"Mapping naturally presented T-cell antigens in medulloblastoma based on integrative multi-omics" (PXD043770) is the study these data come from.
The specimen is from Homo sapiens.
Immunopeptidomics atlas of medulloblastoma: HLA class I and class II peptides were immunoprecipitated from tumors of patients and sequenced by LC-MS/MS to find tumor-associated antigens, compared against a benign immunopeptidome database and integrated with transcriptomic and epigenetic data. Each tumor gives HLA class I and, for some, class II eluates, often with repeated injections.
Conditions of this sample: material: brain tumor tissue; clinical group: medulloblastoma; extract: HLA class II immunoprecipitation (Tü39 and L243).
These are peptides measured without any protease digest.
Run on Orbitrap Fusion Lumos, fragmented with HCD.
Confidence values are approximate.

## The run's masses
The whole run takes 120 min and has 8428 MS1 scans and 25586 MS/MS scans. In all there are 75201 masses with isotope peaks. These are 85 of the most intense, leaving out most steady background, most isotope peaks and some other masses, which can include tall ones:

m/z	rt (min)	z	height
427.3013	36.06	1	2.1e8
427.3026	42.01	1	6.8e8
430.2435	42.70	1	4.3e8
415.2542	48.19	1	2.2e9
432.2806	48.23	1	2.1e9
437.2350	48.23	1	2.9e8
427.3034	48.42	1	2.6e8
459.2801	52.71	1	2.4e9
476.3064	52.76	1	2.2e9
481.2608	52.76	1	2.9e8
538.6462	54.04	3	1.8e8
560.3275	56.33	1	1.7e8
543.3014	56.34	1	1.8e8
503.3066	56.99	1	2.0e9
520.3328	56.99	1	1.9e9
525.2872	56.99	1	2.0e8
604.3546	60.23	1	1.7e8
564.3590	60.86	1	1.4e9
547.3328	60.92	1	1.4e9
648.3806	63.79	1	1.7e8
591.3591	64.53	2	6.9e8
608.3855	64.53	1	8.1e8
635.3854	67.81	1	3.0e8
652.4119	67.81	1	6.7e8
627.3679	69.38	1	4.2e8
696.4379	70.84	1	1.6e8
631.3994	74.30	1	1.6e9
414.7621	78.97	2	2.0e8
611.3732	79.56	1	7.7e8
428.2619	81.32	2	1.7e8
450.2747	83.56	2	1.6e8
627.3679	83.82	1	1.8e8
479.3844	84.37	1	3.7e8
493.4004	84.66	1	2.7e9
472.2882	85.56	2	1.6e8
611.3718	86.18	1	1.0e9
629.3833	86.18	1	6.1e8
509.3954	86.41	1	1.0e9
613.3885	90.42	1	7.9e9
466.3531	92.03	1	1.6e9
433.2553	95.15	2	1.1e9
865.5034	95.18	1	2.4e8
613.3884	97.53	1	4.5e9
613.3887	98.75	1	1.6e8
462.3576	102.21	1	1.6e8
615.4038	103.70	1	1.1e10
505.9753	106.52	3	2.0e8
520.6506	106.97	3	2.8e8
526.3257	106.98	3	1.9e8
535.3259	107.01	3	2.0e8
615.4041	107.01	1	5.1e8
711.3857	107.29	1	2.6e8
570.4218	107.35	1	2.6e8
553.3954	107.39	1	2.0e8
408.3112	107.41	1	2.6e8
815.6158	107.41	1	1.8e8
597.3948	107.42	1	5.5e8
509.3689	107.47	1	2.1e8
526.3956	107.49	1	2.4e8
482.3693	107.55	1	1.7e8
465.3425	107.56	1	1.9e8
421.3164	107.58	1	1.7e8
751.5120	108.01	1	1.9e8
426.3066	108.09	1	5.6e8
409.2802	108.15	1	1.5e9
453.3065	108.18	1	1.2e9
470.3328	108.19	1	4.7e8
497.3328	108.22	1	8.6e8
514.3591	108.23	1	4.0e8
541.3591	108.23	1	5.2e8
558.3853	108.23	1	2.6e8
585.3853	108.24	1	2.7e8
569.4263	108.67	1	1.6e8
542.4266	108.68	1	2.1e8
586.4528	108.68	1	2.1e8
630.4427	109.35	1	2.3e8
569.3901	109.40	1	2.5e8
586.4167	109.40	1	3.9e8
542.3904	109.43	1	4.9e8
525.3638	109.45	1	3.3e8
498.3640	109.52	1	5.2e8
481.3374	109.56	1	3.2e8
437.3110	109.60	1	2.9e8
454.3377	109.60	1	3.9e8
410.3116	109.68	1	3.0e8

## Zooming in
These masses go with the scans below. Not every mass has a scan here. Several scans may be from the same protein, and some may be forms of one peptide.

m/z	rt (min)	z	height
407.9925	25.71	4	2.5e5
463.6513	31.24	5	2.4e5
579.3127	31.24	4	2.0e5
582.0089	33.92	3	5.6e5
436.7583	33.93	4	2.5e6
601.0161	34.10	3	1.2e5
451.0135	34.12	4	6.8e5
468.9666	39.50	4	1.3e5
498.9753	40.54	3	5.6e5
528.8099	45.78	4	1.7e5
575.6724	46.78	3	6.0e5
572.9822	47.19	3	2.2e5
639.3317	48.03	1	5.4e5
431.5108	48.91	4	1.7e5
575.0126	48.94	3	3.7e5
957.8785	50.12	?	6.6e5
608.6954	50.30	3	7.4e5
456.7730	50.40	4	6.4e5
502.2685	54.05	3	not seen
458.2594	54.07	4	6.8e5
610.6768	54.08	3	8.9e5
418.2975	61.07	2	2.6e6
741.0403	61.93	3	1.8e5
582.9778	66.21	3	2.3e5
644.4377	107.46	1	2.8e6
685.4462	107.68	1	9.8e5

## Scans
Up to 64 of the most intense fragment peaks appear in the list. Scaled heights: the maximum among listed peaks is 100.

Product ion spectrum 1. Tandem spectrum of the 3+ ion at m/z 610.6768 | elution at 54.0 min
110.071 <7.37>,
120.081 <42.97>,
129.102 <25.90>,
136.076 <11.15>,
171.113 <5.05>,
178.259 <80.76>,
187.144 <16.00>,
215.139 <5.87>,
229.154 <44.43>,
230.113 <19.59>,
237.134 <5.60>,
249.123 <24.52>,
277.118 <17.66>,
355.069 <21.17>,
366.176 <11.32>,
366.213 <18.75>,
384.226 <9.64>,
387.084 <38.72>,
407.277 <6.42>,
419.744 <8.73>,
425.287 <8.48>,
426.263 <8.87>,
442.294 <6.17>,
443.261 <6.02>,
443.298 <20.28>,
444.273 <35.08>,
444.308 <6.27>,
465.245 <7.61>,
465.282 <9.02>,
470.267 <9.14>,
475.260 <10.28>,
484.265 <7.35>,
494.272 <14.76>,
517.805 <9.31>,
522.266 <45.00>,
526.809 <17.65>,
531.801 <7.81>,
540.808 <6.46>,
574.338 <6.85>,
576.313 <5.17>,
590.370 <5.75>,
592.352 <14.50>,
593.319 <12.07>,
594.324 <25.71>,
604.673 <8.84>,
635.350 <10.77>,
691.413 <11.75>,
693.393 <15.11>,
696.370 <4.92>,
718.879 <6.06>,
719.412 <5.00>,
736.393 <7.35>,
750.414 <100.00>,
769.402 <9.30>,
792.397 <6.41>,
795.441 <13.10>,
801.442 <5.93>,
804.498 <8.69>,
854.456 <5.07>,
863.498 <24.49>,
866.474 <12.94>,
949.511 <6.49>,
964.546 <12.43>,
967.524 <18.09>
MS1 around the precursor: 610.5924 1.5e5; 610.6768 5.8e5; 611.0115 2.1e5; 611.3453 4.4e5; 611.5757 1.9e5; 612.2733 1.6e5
Interpretation: FEKKYVATLGVEVHPL
Chance of being right: 0.99
Source protein: GTP-binding nuclear protein Ran (RAN, P62826)
Peak identities:
750.41,y7
229.15,y2
120.08,immonium F
594.32,y5
249.12,a2
863.50,y8
366.21,y3
967.52,b8
277.12,b2
187.14,int(TL-CO)
693.39,y6
795.44,b6
866.47,b7
964.55,y9
366.18,int(EVH)
136.08,immonium Y
475.26,b8-H2O 2+
465.28,y4
604.67,precursor-H2O 3+
531.80,b9-H2O 2+
465.25,int(VEVH)
110.07,immonium H
484.27,b8 2+
949.51,b8-H2O
540.81,b9 2+
801.44,b14 2+
215.14,int(TL)
237.13,int(VH)
576.31,y5-H2O
171.11,int(VA)
696.37,b5

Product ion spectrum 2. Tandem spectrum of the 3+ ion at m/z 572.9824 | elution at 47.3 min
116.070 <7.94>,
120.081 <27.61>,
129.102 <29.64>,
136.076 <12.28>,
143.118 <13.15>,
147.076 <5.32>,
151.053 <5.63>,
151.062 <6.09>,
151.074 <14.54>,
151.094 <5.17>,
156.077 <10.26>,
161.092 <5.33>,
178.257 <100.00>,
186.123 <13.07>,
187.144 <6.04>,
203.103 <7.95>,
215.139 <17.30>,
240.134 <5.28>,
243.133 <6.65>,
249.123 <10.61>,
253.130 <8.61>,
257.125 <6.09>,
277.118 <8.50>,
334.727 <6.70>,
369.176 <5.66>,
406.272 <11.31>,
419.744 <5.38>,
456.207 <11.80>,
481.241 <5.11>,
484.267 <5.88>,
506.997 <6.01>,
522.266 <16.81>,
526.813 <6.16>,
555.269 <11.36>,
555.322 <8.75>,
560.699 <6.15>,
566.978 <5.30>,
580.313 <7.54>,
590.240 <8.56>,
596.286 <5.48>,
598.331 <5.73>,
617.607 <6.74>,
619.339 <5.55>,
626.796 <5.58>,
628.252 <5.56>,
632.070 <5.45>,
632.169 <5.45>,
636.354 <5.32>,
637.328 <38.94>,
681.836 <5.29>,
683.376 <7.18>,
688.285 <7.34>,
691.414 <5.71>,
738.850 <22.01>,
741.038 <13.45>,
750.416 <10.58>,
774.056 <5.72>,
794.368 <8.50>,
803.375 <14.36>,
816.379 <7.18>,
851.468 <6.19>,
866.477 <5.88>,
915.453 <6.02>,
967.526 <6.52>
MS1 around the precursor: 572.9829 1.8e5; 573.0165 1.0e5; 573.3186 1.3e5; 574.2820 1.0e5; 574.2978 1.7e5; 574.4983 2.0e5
Relative to scan 1, this peptide measures about 113.08 Da lighter. Shared peaks include that scan's b2, b7, b8 and b8 2+. Shifted by that mass: that scan's y2 to 116.07 (y1 here), y3 to 253.13 (y2 here), y5 to 481.24 (y4 here), y6 to 580.31 (y5 here), y7 to 637.33 (y6 here).
Interpretation: FEKKYVATLGVEVHP
Chance of being right: 0.99
Source protein: GTP-binding nuclear protein Ran (RAN, P62826)
Peak identities:
637.33,y6
120.08,immonium F
136.08,immonium Y
249.12,a2
750.42,y7
253.13,y2
277.12,b2
116.07,y1
580.31,y5
683.38,b12 2+
967.53,b8
851.47,y8
866.48,b7
484.27,b8 2+
566.98,precursor-H2O 3+
481.24,y4

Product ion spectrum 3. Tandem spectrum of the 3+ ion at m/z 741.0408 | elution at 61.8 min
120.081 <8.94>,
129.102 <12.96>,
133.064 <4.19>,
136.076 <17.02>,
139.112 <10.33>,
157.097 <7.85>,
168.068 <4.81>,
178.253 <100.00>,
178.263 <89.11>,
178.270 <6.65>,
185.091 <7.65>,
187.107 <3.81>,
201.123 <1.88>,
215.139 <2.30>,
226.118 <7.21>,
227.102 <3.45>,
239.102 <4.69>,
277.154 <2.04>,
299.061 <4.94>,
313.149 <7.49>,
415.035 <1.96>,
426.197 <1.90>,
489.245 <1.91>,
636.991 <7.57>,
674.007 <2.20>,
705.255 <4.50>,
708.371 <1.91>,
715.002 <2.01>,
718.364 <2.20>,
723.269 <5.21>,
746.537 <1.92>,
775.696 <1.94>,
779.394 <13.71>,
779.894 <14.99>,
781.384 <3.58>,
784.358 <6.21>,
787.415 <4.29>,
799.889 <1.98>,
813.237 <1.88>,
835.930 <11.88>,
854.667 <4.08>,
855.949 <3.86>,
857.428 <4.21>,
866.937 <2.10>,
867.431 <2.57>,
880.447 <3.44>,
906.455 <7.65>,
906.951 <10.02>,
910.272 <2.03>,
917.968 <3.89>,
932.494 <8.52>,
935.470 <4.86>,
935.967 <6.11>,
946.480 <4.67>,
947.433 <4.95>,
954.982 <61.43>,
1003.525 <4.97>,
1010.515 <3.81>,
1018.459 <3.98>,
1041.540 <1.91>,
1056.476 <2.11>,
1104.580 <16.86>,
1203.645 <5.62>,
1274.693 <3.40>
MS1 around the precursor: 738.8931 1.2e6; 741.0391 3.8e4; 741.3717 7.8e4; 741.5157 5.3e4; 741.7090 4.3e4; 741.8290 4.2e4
Interpretation: SPQPPYNYAVTASSRIHIYG
Chance of being right: 0.99
Source protein: U3 small nucleolar RNA-associated protein 15 homolog (UTP15, Q8TED0)
Peak identities:
954.98,y17 2+
136.08,immonium Y
1104.58,y10
906.95,y16 2+ M+1
932.49,y8
157.10,a2
185.09,b2
906.46,y16 2+
636.99,y17 3+
313.15,b3
784.36,b7
935.97,b17 2+ M+1
1203.65,y11
1003.53,y9
947.43,b8
935.47,b17 2+
239.10,y2
946.48,y17-NH3 2+
1018.46,b9
1274.69,y12
867.43,b16 2+ M+1
866.94,b16 2+
489.25,y4

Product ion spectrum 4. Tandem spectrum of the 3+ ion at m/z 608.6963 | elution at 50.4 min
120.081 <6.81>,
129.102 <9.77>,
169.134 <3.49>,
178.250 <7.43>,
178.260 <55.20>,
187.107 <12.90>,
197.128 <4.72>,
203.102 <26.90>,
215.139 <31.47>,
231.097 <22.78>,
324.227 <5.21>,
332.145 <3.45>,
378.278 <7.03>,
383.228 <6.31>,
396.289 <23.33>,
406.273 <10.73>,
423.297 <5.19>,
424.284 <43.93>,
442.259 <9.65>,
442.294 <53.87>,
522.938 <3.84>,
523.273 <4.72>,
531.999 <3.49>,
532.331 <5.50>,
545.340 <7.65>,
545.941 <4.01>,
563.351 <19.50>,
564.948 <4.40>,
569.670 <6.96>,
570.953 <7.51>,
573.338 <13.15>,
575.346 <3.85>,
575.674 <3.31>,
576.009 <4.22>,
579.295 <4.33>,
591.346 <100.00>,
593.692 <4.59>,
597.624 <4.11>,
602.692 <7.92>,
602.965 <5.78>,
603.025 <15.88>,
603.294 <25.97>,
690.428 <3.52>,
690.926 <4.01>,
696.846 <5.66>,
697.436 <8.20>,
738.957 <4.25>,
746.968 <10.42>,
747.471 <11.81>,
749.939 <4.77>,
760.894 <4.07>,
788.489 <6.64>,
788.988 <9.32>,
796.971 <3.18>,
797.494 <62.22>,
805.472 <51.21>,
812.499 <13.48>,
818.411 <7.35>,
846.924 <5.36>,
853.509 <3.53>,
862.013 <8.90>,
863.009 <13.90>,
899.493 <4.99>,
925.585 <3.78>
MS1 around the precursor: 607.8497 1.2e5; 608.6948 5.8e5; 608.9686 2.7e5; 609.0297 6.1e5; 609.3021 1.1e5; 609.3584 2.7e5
Interpretation: TETVLRQAIAERIKPV
Chance of being right: 0.90
Source protein: Elongation factor 2 (EEF2, P13639)
Peak identities:
797.49,y14 2+
805.47,b14 2+
215.14,y2
203.10,a2
231.10,b2
603.03,precursor-NH3 3+
812.50,y7
747.47,y13 2+ M+1
746.97,y13 2+
788.99,y14-H2O 2+ M+1
862.01,y15 2+
697.44,y12 2+
602.69,precursor-H2O 3+
788.49,y14-H2O 2+
532.33,y14 3+ M+1
899.49,b8
197.13,y2-H2O
925.59,y8
853.51,y15-NH3 2+
532.00,y14 3+
332.15,b3

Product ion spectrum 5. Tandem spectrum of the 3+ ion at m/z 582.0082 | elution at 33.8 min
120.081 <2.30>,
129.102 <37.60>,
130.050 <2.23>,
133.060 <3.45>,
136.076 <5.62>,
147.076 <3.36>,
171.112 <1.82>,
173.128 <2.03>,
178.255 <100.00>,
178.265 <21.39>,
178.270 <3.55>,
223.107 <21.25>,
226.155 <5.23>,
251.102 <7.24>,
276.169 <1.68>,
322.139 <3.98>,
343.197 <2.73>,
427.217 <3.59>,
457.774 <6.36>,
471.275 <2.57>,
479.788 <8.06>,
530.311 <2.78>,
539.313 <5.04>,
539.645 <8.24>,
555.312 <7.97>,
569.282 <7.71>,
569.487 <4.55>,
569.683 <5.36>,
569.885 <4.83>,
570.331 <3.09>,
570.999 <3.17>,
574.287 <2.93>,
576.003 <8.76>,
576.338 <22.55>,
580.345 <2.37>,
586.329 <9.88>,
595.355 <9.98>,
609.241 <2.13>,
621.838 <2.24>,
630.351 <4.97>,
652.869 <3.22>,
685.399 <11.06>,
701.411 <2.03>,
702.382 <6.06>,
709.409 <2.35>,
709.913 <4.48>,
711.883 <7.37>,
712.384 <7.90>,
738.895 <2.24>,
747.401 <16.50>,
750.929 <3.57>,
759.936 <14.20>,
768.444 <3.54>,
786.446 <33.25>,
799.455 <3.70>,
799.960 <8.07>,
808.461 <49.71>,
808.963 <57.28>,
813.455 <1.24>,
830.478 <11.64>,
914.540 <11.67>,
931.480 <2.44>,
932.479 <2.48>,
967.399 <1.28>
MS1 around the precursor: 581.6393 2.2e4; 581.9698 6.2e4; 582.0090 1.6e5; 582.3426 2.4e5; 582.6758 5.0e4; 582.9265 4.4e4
Interpretation: KPTLDFKKTVSRPVQ
Chance of being right: 0.99
Source protein: Hemicentin-1 (HMCN1, Q96RW7)
Peak identities:
808.96,y14 2+ M+1
808.46,y14 2+
786.45,y7
759.94,y13 2+
914.54,y8
830.48,b7
685.40,y6
595.36,y10 2+
586.33,y5
576.00,precursor-H2O 3+
539.65,y14 3+ M+1
479.79,b8 2+
555.31,b5
457.77,y8 2+
702.38,b6
226.16,b2
539.31,y14 3+
799.46,y14-H2O 2+
427.22,int(PTLD)
750.93,y13-H2O 2+
147.08,y1
652.87,y11 2+
574.29,int(PTLDF)
530.31,b9 2+
343.20,y3
471.28,b8-NH3 2+
709.41,y12 2+
120.08,immonium F
130.05,y1-NH3
701.41,b12 2+
276.17,int(FK)
813.46,b7-NH3

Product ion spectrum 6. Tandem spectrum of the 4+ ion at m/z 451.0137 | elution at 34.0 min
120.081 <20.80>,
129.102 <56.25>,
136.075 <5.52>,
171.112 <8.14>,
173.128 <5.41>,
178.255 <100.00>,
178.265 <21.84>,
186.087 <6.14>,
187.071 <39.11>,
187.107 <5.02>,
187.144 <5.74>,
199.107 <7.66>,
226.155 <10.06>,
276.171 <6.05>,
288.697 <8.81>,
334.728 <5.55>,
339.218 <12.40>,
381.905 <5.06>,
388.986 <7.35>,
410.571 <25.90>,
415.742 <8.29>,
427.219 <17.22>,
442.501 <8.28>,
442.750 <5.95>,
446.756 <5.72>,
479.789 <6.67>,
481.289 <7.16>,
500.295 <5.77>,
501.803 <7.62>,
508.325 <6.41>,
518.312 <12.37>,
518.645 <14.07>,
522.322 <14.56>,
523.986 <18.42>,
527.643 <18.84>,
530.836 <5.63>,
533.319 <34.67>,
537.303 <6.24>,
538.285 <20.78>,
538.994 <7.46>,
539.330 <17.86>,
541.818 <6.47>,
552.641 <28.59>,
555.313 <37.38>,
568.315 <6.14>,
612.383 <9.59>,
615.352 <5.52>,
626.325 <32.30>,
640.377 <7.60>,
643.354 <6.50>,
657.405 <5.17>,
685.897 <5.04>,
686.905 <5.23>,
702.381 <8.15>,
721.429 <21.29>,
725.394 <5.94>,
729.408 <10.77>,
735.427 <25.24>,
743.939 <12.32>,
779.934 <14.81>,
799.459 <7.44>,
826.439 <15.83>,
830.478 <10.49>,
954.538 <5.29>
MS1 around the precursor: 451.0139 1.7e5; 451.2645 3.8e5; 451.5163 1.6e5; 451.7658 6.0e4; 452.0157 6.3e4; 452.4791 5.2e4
Against scan 5, the neutral mass is about 57.02 Da heavier. Shared peaks include scan 5's b2, b5, b6, b7 and b8 2+. Moved by the same mass: scan 5's y5 to 643.35 (y6 here).
Interpretation: KPTLDFKKTVSRPVQG
Chance of being right: 0.99
Source protein: Hemicentin-1 (HMCN1, Q96RW7)
Peak identities:
187.07,y2-NH3
555.31,b5
533.32,b14 3+
626.33,y6-NH3
120.08,immonium F
538.29,b5-NH3
427.22,int(PTLD)
826.44,y8-NH3
779.93,y14-NH3 2+
729.41,y13-NH3 2+
830.48,b7
226.16,b2
415.74,b7 2+
702.38,b6
481.29,int(RPVQ)
479.79,b8 2+
643.35,y6
541.82,y10-NH3 2+
537.30,b5-H2O
186.09,y2-H2O
725.39,y7-NH3
500.30,b13 3+
446.76,precursor-NH3 4+
615.35,y11-NH3 2+
954.54,y9-NH3

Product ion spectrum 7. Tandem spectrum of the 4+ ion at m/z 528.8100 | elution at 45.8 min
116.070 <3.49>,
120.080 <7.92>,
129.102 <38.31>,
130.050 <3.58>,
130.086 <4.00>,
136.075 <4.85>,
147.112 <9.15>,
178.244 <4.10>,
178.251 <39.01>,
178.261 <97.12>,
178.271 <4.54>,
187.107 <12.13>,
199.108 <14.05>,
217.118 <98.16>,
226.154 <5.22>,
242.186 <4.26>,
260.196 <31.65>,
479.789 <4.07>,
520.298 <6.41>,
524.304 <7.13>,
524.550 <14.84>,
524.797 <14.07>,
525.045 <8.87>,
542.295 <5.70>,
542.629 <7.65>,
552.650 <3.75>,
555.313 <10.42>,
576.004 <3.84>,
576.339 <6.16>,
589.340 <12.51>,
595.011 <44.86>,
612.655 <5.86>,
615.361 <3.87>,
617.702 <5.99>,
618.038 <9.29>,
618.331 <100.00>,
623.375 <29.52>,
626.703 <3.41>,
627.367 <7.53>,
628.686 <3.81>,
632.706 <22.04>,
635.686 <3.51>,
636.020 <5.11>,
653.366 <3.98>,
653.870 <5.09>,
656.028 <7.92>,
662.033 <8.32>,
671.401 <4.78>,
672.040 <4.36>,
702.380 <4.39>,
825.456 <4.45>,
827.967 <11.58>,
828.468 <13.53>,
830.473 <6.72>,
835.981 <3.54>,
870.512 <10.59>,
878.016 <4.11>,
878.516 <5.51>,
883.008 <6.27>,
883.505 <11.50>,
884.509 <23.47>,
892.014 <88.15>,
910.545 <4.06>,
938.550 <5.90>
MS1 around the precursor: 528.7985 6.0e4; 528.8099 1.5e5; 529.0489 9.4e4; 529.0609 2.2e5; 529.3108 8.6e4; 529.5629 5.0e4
Relative to scan 6, this peptide measures about 311.19 Da heavier. Recurring here: that scan's b2, b5, b6, b7 and b8 2+.
Interpretation: KPTLDFKKTVSRPVQGIPT
Chance of being right: 0.99
Source protein: Hemicentin-1 (HMCN1, Q96RW7)
Peak identities:
217.12,y2
892.01,b16 2+
595.01,b16 3+
884.51,y16-H2O 2+
632.71,b17 3+
524.55,precursor-NH3 4+
524.80,precursor-NH3 4+ M+1
199.11,y2-H2O
828.47,y15-H2O 2+ M+1
187.11,int(VS)
827.97,y15-H2O 2+
883.51,b16-NH3 2+
555.31,b5
525.05,precursor-NH3 4+ M+2
120.08,immonium F
524.30,precursor-H2O 4+
830.47,b7
883.01,b16-H2O 2+
576.34,b15 3+ M+1
226.15,b2
702.38,b6
479.79,b8 2+
576.00,b15 3+

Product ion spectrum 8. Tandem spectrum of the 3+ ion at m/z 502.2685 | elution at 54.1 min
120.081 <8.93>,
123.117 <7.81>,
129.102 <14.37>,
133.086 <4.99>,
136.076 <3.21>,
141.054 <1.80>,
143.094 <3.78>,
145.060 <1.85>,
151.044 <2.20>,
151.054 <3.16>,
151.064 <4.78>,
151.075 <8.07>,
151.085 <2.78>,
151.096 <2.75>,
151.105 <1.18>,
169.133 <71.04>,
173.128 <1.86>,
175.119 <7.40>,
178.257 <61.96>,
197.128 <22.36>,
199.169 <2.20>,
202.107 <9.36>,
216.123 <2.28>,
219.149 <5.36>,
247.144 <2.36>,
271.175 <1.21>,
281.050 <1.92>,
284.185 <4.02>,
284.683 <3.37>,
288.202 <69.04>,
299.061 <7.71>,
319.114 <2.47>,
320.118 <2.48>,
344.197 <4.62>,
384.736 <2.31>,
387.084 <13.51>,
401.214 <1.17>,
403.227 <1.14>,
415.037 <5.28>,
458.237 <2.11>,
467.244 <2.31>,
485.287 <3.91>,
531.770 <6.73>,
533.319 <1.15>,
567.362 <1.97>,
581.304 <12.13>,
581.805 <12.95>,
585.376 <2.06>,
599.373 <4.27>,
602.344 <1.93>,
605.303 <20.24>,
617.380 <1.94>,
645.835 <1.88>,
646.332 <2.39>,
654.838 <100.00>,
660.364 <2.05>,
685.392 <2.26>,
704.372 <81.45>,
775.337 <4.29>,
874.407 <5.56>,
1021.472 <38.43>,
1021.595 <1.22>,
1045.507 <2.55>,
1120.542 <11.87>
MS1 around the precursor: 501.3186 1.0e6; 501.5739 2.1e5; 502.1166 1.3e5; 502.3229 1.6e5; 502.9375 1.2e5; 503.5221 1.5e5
Interpretation: PVFVSRDPGFDLR
Chance of being right: 0.99
Source protein: Ester hydrolase C11orf54 (C11orf54, Q9H0W9)
Peak identities:
654.84,y11 2+
704.37,y6
169.13,a2
288.20,y2
197.13,b2
581.81,y10 2+ M+1
581.30,y10 2+
120.08,immonium F
175.12,y1
531.77,y9 2+
219.15,int(VF-CO)
344.20,b3
1045.51,y9-NH3
646.33,y11-H2O 2+ M+1
247.14,int(VF)
458.24,int(VSRD)
645.84,y11-H2O 2+
271.18,y2-NH3
401.21,b7 2+
403.23,y3

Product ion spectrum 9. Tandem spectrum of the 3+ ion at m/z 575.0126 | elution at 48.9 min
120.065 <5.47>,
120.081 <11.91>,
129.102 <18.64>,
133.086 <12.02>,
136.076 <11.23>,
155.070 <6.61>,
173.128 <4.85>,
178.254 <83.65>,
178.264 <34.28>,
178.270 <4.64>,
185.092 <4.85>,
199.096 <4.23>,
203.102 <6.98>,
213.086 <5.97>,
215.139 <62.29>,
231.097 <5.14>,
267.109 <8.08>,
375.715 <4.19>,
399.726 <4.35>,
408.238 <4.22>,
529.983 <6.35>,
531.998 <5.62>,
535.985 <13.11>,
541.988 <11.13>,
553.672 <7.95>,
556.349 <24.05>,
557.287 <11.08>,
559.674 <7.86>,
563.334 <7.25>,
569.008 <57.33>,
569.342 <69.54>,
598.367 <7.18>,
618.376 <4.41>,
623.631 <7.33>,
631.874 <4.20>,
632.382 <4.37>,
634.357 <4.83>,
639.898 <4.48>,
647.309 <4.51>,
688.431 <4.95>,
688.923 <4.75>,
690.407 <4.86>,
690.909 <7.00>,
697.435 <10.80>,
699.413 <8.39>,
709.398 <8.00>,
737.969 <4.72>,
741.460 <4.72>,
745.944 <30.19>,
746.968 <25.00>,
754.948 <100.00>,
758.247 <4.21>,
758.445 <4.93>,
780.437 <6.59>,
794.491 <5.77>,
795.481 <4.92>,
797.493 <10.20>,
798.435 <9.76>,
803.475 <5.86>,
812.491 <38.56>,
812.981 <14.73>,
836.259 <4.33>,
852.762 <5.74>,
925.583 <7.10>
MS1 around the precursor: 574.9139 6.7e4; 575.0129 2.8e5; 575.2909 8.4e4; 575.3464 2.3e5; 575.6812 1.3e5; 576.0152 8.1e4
Relative to scan 4, this peptide measures about 101.05 Da lighter. Shared peaks include scan 4's y2, y7, y8, y12 2+, y13 2+, y14 2+ and y14 3+. Moved by the same mass, divided by the ion's charge: that scan's b3 to 231.10 (b2 here), b14 2+ to 754.95 (b13 2+ here).
Interpretation: ETVLRQAIAERIKPV
Chance of being right: 0.99
Source protein: Elongation factor 2 (EEF2, P13639)
Peak identities:
754.95,b13 2+
569.34,precursor-H2O 3+ M+1
215.14,y2
569.01,precursor-H2O 3+
812.49,y7
745.94,b13-H2O 2+
746.97,y13 2+
697.44,y12 2+
797.49,y14 2+
709.40,b6-H2O
925.58,y8
203.10,a2
780.44,b7-H2O
213.09,b2-H2O
803.48,b14 2+
794.49,y7-H2O
532.00,y14 3+
231.10,b2
688.43,y12-H2O 2+
634.36,b11 2+
688.92,y12-NH3 2+
737.97,y13-H2O 2+
741.46,y6
632.38,y11-NH3 2+
399.73,b7 2+

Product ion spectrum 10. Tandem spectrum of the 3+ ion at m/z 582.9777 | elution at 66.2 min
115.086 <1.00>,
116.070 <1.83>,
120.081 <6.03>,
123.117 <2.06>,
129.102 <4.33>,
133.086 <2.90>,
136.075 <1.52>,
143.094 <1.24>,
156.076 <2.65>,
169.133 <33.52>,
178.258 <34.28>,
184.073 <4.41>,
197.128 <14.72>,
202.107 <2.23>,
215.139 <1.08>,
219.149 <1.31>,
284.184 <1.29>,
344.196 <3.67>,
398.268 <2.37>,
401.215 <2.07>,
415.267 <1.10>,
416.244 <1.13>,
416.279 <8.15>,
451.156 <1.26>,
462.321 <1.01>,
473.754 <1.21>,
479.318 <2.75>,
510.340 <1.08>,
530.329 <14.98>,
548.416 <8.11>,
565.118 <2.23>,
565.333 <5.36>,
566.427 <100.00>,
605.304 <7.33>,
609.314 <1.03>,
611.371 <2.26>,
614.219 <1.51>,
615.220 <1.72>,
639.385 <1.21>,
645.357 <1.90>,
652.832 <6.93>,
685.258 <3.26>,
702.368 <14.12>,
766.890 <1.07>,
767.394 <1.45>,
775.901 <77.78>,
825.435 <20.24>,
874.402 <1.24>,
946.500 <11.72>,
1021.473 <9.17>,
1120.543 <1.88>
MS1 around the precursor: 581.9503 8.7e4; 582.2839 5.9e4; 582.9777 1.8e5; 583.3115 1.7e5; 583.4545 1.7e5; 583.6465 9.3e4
Relative to scan 8, this peptide measures about 242.13 Da heavier. The peaks in common include that scan's b2, b3 and b7 2+. Shifted by that mass, divided by the ion's charge: that scan's y2 to 530.33 (y4 here), y3 to 645.36 (y5 here), y6 to 946.50 (y8 here), y9 2+ to 652.83 (y11 2+ here), y10 2+ to 702.37 (y12 2+ here).
Interpretation: PVFVSRDPGFDLRLE
Chance of being right: 0.99
Source protein: Ester hydrolase C11orf54 (C11orf54, Q9H0W9)
Peak identities:
775.90,y13 2+
169.13,a2
825.44,y14 2+
530.33,y4
197.13,b2
702.37,y12 2+
946.50,y8
652.83,y11 2+
120.08,immonium F
344.20,b3
401.22,b7 2+
645.36,y5
767.39,y13-NH3 2+
473.75,y8 2+
766.89,y13-H2O 2+
609.31,y10 2+

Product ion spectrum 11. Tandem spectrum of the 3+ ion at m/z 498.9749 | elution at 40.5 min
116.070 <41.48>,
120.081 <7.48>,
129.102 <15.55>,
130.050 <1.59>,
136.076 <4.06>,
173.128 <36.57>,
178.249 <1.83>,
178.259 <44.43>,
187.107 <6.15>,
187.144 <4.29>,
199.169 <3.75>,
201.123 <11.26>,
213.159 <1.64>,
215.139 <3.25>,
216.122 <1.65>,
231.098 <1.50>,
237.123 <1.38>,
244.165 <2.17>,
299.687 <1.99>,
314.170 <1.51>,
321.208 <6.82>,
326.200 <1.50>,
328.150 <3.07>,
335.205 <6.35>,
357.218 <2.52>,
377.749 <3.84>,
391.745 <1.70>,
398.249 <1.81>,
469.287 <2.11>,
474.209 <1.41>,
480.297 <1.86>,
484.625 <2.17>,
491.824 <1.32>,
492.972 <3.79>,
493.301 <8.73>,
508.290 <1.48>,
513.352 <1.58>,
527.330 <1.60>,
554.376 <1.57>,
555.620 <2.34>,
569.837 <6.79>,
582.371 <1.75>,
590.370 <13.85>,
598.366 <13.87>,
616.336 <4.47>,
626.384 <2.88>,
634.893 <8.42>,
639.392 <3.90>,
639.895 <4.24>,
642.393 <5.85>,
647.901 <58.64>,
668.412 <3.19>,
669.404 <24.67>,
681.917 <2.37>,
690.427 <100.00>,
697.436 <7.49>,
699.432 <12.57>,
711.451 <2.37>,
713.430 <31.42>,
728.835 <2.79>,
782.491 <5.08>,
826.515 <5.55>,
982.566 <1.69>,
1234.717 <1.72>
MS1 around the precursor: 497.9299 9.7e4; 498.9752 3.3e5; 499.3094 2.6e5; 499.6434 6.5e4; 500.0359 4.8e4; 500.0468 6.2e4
Interpretation: TVLRQAIAERIKP
Chance of being right: 0.99
Source protein: Elongation factor 2 (EEF2, P13639)
Peak identities:
690.43,b12 2+
647.90,y11 2+
116.07,y1
173.13,a2
713.43,y6
669.40,b6
598.37,b5
201.12,b2
493.30,precursor-NH3 3+
697.44,y12 2+
569.84,b10 2+
335.21,b6 2+
642.39,y5
826.52,y7
782.49,b7
639.90,y11-NH3 2+ M+1
639.39,y11-NH3 2+
492.97,precursor-H2O 3+
626.38,b11 2+
357.22,y6 2+
681.92,b12-NH3 2+
244.17,y2
469.29,int(LRQA)
299.69,b5 2+
398.25,int(LRQ)
1234.72,b11-NH3
391.75,b7 2+
982.57,b9
213.16,int(VL)
527.33,int(ERIK)
513.35,y4
314.17,int(IAE)
326.20,b6-H2O 2+

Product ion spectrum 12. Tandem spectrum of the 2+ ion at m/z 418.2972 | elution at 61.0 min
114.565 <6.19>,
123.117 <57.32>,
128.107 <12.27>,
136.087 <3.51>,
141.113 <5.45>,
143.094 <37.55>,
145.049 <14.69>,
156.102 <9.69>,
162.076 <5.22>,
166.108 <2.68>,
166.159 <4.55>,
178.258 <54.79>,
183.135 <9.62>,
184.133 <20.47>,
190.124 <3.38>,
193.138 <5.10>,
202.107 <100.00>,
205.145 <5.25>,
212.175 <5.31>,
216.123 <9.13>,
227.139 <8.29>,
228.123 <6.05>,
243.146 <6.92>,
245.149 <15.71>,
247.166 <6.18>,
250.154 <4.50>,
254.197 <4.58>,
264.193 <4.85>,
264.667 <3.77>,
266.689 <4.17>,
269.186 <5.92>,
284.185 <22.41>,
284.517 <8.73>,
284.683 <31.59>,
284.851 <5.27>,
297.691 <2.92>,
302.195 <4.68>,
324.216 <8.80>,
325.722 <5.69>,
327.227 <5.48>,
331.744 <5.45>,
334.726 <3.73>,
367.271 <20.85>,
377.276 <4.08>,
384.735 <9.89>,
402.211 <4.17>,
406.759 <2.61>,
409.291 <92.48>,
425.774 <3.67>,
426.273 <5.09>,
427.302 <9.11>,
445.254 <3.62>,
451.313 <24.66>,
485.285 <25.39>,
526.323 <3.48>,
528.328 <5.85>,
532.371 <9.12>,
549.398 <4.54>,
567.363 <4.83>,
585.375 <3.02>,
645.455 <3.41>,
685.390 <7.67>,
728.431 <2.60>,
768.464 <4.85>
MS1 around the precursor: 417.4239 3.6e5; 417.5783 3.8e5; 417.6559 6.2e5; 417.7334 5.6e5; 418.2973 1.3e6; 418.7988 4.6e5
Interpretation: not identified

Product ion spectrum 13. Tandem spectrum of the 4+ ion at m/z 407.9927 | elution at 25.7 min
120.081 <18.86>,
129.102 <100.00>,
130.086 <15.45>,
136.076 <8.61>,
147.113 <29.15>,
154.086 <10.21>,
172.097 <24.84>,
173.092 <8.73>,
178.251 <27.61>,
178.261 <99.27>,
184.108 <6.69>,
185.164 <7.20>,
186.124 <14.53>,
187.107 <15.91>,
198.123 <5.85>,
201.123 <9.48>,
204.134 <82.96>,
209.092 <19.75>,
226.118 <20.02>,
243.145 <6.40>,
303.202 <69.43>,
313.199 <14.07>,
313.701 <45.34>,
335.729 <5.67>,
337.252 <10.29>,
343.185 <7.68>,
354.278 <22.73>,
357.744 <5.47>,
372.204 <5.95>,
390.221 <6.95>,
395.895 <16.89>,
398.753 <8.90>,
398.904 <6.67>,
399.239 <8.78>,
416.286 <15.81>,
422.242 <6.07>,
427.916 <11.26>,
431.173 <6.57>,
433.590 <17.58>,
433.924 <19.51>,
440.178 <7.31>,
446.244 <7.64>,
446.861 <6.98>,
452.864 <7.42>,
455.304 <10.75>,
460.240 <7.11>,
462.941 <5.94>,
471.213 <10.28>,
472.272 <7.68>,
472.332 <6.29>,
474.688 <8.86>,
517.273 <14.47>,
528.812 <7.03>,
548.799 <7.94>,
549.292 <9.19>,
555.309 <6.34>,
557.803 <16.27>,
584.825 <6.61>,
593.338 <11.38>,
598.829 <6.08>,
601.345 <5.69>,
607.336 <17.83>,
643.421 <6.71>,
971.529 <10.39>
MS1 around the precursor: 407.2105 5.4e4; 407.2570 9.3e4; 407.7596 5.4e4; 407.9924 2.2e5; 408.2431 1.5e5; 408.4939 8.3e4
Interpretation: NKSKYHLKDVIVGK
Chance of being right: 0.99
Source protein: Vacuolar protein sorting-associated protein 26A (VPS26A, O75436) (or a close relative)
Peak identities:
129.10,y1-H2O
204.13,y2
303.20,y3
147.11,y1
226.12,b2-NH3
607.34,b10 2+
557.80,b9 2+
187.11,y2-NH3
416.29,y4
130.09,y1-NH3
186.12,y2-H2O
549.29,b9-NH3 2+
136.08,immonium Y
548.80,b9-H2O 2+
243.15,b2
598.83,b10-NH3 2+
372.20,b9 3+
462.94,y12 3+

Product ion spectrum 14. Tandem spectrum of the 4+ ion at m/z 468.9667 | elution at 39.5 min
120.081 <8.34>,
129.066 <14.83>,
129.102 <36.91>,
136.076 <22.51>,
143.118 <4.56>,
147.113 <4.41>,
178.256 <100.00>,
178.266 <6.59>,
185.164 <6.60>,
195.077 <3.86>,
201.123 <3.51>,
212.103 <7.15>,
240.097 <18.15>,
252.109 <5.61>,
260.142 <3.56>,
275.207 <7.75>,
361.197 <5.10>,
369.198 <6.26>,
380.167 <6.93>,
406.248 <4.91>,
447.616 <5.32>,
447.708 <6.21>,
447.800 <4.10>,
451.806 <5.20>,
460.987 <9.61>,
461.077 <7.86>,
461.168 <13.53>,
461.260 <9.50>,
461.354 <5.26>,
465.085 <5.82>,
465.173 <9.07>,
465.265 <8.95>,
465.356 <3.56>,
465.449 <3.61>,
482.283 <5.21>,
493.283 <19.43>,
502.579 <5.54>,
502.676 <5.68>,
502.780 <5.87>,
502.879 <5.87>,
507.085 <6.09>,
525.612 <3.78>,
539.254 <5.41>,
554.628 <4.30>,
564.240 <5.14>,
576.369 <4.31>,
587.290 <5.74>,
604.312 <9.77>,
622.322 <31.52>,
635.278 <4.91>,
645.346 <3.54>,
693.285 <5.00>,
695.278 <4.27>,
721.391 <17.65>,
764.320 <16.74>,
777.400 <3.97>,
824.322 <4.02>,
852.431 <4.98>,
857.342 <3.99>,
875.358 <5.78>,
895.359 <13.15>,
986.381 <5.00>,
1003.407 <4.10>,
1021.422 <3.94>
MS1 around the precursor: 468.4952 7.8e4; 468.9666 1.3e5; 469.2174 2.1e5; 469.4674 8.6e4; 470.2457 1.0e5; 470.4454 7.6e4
Interpretation: EQAERYDEMVESMKK
Chance of being right: 0.99
Source protein: 14-3-3 protein epsilon (YWHAE, P62258)
Peak identities:
129.10,y1-H2O
622.32,y5
136.08,immonium Y
493.28,y4
240.10,b2-H2O
721.39,y6
604.31,y5-H2O
275.21,y2
875.36,b7-NH3
539.25,y13 3+
564.24,int(ERYD)
361.20,y6 2+
852.43,y7
406.25,y3
147.11,y1
1003.41,b8-H2O
1021.42,b8

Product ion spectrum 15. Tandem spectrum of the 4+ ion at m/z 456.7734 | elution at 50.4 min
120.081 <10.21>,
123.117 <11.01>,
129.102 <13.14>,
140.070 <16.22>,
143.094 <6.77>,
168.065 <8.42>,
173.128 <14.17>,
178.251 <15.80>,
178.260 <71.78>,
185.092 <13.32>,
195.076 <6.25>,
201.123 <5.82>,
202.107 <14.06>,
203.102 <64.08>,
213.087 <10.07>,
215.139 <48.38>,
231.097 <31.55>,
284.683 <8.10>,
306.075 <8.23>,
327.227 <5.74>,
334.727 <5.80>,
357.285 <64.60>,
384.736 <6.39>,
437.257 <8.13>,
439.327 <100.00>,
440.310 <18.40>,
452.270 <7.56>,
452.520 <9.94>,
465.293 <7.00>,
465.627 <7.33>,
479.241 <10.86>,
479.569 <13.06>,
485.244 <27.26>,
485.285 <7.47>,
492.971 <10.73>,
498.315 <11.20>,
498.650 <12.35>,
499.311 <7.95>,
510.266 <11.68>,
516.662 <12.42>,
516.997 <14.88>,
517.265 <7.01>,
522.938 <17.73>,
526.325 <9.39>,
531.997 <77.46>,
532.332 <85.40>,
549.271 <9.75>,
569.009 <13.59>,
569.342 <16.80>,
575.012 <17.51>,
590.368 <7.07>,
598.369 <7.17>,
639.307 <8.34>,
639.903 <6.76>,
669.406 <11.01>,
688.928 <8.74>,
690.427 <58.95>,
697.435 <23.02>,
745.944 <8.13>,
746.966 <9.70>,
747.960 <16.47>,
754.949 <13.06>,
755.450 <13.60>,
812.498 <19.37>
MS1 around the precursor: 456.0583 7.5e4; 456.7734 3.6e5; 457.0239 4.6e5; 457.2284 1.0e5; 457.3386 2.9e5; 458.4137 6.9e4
The same neutral mass as scan 4, in a different charge state and at about the same time. Recurring here: that scan's b2, y2, y7, y12 2+, y13 2+ and y14 3+.
Interpretation: TETVLRQAIAERIKPV
Chance of being right: 0.90
Source protein: Elongation factor 2 (EEF2, P13639)
Peak identities:
532.33,y14 3+ M+1
532.00,y14 3+
203.10,a2
215.14,y2
231.10,b2
697.44,y12 2+
812.50,y7
575.01,y15 3+
498.65,y13 3+ M+1
498.32,y13 3+
213.09,b2-H2O
452.52,precursor-NH3 4+
746.97,y13 2+
452.27,precursor-H2O 4+
465.63,y12 3+ M+1
465.29,y12 3+

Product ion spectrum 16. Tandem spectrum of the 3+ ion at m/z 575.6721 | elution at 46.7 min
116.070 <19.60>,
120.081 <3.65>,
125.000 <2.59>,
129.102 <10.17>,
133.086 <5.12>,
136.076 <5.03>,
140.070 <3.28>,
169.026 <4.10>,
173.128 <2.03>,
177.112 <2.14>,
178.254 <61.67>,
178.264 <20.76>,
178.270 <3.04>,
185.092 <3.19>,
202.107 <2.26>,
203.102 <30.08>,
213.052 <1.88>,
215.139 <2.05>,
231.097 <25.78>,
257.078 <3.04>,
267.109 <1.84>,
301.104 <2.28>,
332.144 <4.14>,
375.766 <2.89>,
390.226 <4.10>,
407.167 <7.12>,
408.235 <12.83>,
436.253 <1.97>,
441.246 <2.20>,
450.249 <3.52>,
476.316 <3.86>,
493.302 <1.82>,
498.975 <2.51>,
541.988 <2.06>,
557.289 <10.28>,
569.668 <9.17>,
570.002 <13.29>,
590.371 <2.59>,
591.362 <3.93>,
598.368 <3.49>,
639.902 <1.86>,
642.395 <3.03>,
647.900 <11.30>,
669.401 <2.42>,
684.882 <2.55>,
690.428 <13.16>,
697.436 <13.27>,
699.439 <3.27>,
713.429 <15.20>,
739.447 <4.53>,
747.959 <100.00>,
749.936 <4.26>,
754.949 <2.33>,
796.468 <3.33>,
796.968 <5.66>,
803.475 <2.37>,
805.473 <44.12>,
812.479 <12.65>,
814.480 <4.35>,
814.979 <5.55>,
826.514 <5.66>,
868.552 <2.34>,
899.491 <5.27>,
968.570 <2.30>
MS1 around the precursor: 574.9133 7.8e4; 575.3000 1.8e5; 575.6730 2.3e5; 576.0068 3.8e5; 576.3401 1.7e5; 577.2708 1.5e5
Compared with scan 15, this peptide measures about 99.07 Da lighter. The peaks in common include that scan's b2. Shifted by that mass, divided by the ion's charge: scan 15's y2 to 116.07 (y1 here), y7 to 713.43 (y6 here), y12 2+ to 647.90 (y11 2+ here), y13 2+ to 697.44 (y12 2+ here), y14 3+ to 498.98 (y13 3+ here).
Interpretation: TETVLRQAIAERIKP
Chance of being right: 0.99
Source protein: Elongation factor 2 (EEF2, P13639)
Peak identities:
747.96,y13 2+
805.47,b14 2+
203.10,a2
231.10,b2
116.07,y1
713.43,y6
570.00,precursor-NH3 3+
697.44,y12 2+
812.48,y14 2+
647.90,y11 2+
569.67,precursor-H2O 3+
796.97,b14-H2O 2+ M+1
826.51,y7
899.49,b8
739.45,y13-NH3 2+
332.14,b3
591.36,y10 2+
450.25,b8 2+
796.47,b14-H2O 2+
642.40,y5
684.88,b12 2+
498.98,y13 3+
803.48,y14-H2O 2+
441.25,b8-H2O 2+
541.99,y14 3+

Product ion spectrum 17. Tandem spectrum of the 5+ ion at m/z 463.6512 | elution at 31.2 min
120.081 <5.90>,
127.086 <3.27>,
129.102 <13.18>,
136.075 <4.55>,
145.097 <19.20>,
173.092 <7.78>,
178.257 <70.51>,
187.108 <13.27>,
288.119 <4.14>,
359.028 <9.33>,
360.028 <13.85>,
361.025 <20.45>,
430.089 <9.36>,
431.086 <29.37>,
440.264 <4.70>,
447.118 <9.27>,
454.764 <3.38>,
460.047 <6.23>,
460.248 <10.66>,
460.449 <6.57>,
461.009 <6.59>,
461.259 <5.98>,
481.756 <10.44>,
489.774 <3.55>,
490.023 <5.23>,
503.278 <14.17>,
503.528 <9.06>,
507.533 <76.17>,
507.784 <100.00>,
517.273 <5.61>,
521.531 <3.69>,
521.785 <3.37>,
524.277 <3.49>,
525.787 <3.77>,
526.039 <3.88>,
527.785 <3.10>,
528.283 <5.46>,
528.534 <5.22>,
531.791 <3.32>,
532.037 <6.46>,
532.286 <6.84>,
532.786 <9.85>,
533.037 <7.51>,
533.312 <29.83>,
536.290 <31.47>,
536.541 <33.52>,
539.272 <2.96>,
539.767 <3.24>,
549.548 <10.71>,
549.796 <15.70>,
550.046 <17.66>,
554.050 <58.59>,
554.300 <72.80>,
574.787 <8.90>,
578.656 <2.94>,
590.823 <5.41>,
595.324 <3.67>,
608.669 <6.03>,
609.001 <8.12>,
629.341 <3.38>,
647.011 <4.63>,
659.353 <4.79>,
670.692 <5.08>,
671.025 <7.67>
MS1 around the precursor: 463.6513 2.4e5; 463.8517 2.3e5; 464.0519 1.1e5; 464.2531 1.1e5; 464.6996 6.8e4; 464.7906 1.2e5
Interpretation: TADHRFLRHDGRLVARPEPA
Chance of being right: 0.90
Source protein: Fascin (FSCN1, Q16658)
Peak identities:
533.31,y10 2+
145.10,a2
187.11,y2
460.25,precursor-NH3 5+
173.09,b2
460.45,precursor-NH3 5+ M+1
460.05,precursor-H2O 5+
120.08,immonium F
590.82,y11 2+
659.35,y12 2+
288.12,b3
578.66,y15 3+

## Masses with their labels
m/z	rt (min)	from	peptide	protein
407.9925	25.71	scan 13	NKSKYHLKDVIVGK	VPS26A (or a close relative)
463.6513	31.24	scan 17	TADHRFLRHDGRLVARPEPA	FSCN1
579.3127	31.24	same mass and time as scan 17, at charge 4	TADHRFLRHDGRLVARPEPA	FSCN1
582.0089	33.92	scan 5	KPTLDFKKTVSRPVQ	HMCN1
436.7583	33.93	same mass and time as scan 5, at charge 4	KPTLDFKKTVSRPVQ	HMCN1
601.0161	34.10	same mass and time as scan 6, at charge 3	KPTLDFKKTVSRPVQG	HMCN1
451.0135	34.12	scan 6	KPTLDFKKTVSRPVQG	HMCN1
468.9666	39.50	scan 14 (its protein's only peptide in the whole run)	EQAERYDEMVESMKK	YWHAE (rests on one peptide)
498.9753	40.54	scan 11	TVLRQAIAERIKP	EEF2
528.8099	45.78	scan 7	KPTLDFKKTVSRPVQGIPT	HMCN1
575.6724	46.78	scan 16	TETVLRQAIAERIKP	EEF2
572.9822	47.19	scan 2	FEKKYVATLGVEVHP	RAN
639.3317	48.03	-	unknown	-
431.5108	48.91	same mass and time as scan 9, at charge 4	ETVLRQAIAERIKPV	EEF2
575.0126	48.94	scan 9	ETVLRQAIAERIKPV	EEF2
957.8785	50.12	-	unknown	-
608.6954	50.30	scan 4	TETVLRQAIAERIKPV	EEF2
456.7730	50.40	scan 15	TETVLRQAIAERIKPV	EEF2
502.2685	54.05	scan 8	PVFVSRDPGFDLR	C11orf54
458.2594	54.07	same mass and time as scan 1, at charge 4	FEKKYVATLGVEVHPL	RAN
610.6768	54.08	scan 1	FEKKYVATLGVEVHPL	RAN
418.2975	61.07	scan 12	unknown	-
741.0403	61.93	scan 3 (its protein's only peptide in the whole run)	SPQPPYNYAVTASSRIHIYG	UTP15 (rests on one peptide)
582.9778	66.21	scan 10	PVFVSRDPGFDLRLE	C11orf54
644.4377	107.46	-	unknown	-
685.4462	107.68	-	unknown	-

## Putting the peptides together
- Scans 1 and 2: 2 peptides of GTP-binding nuclear protein Ran (RAN, P62826). These scans cover residues 35-50 of its 216 residues.
- Scans 4, 9, 11, 15 and 16: 4 peptides of Elongation factor 2 (EEF2, P13639). These scans cover residues 139-154 of its 858 residues.
- Scans 5, 6 and 7: 3 peptides of Hemicentin-1 (HMCN1, Q96RW7). These scans cover residues 326-344 of its 5635 residues.
- Scans 8 and 10: 2 peptides of Ester hydrolase C11orf54 (C11orf54, Q9H0W9). These scans cover residues 251-265 of its 315 residues.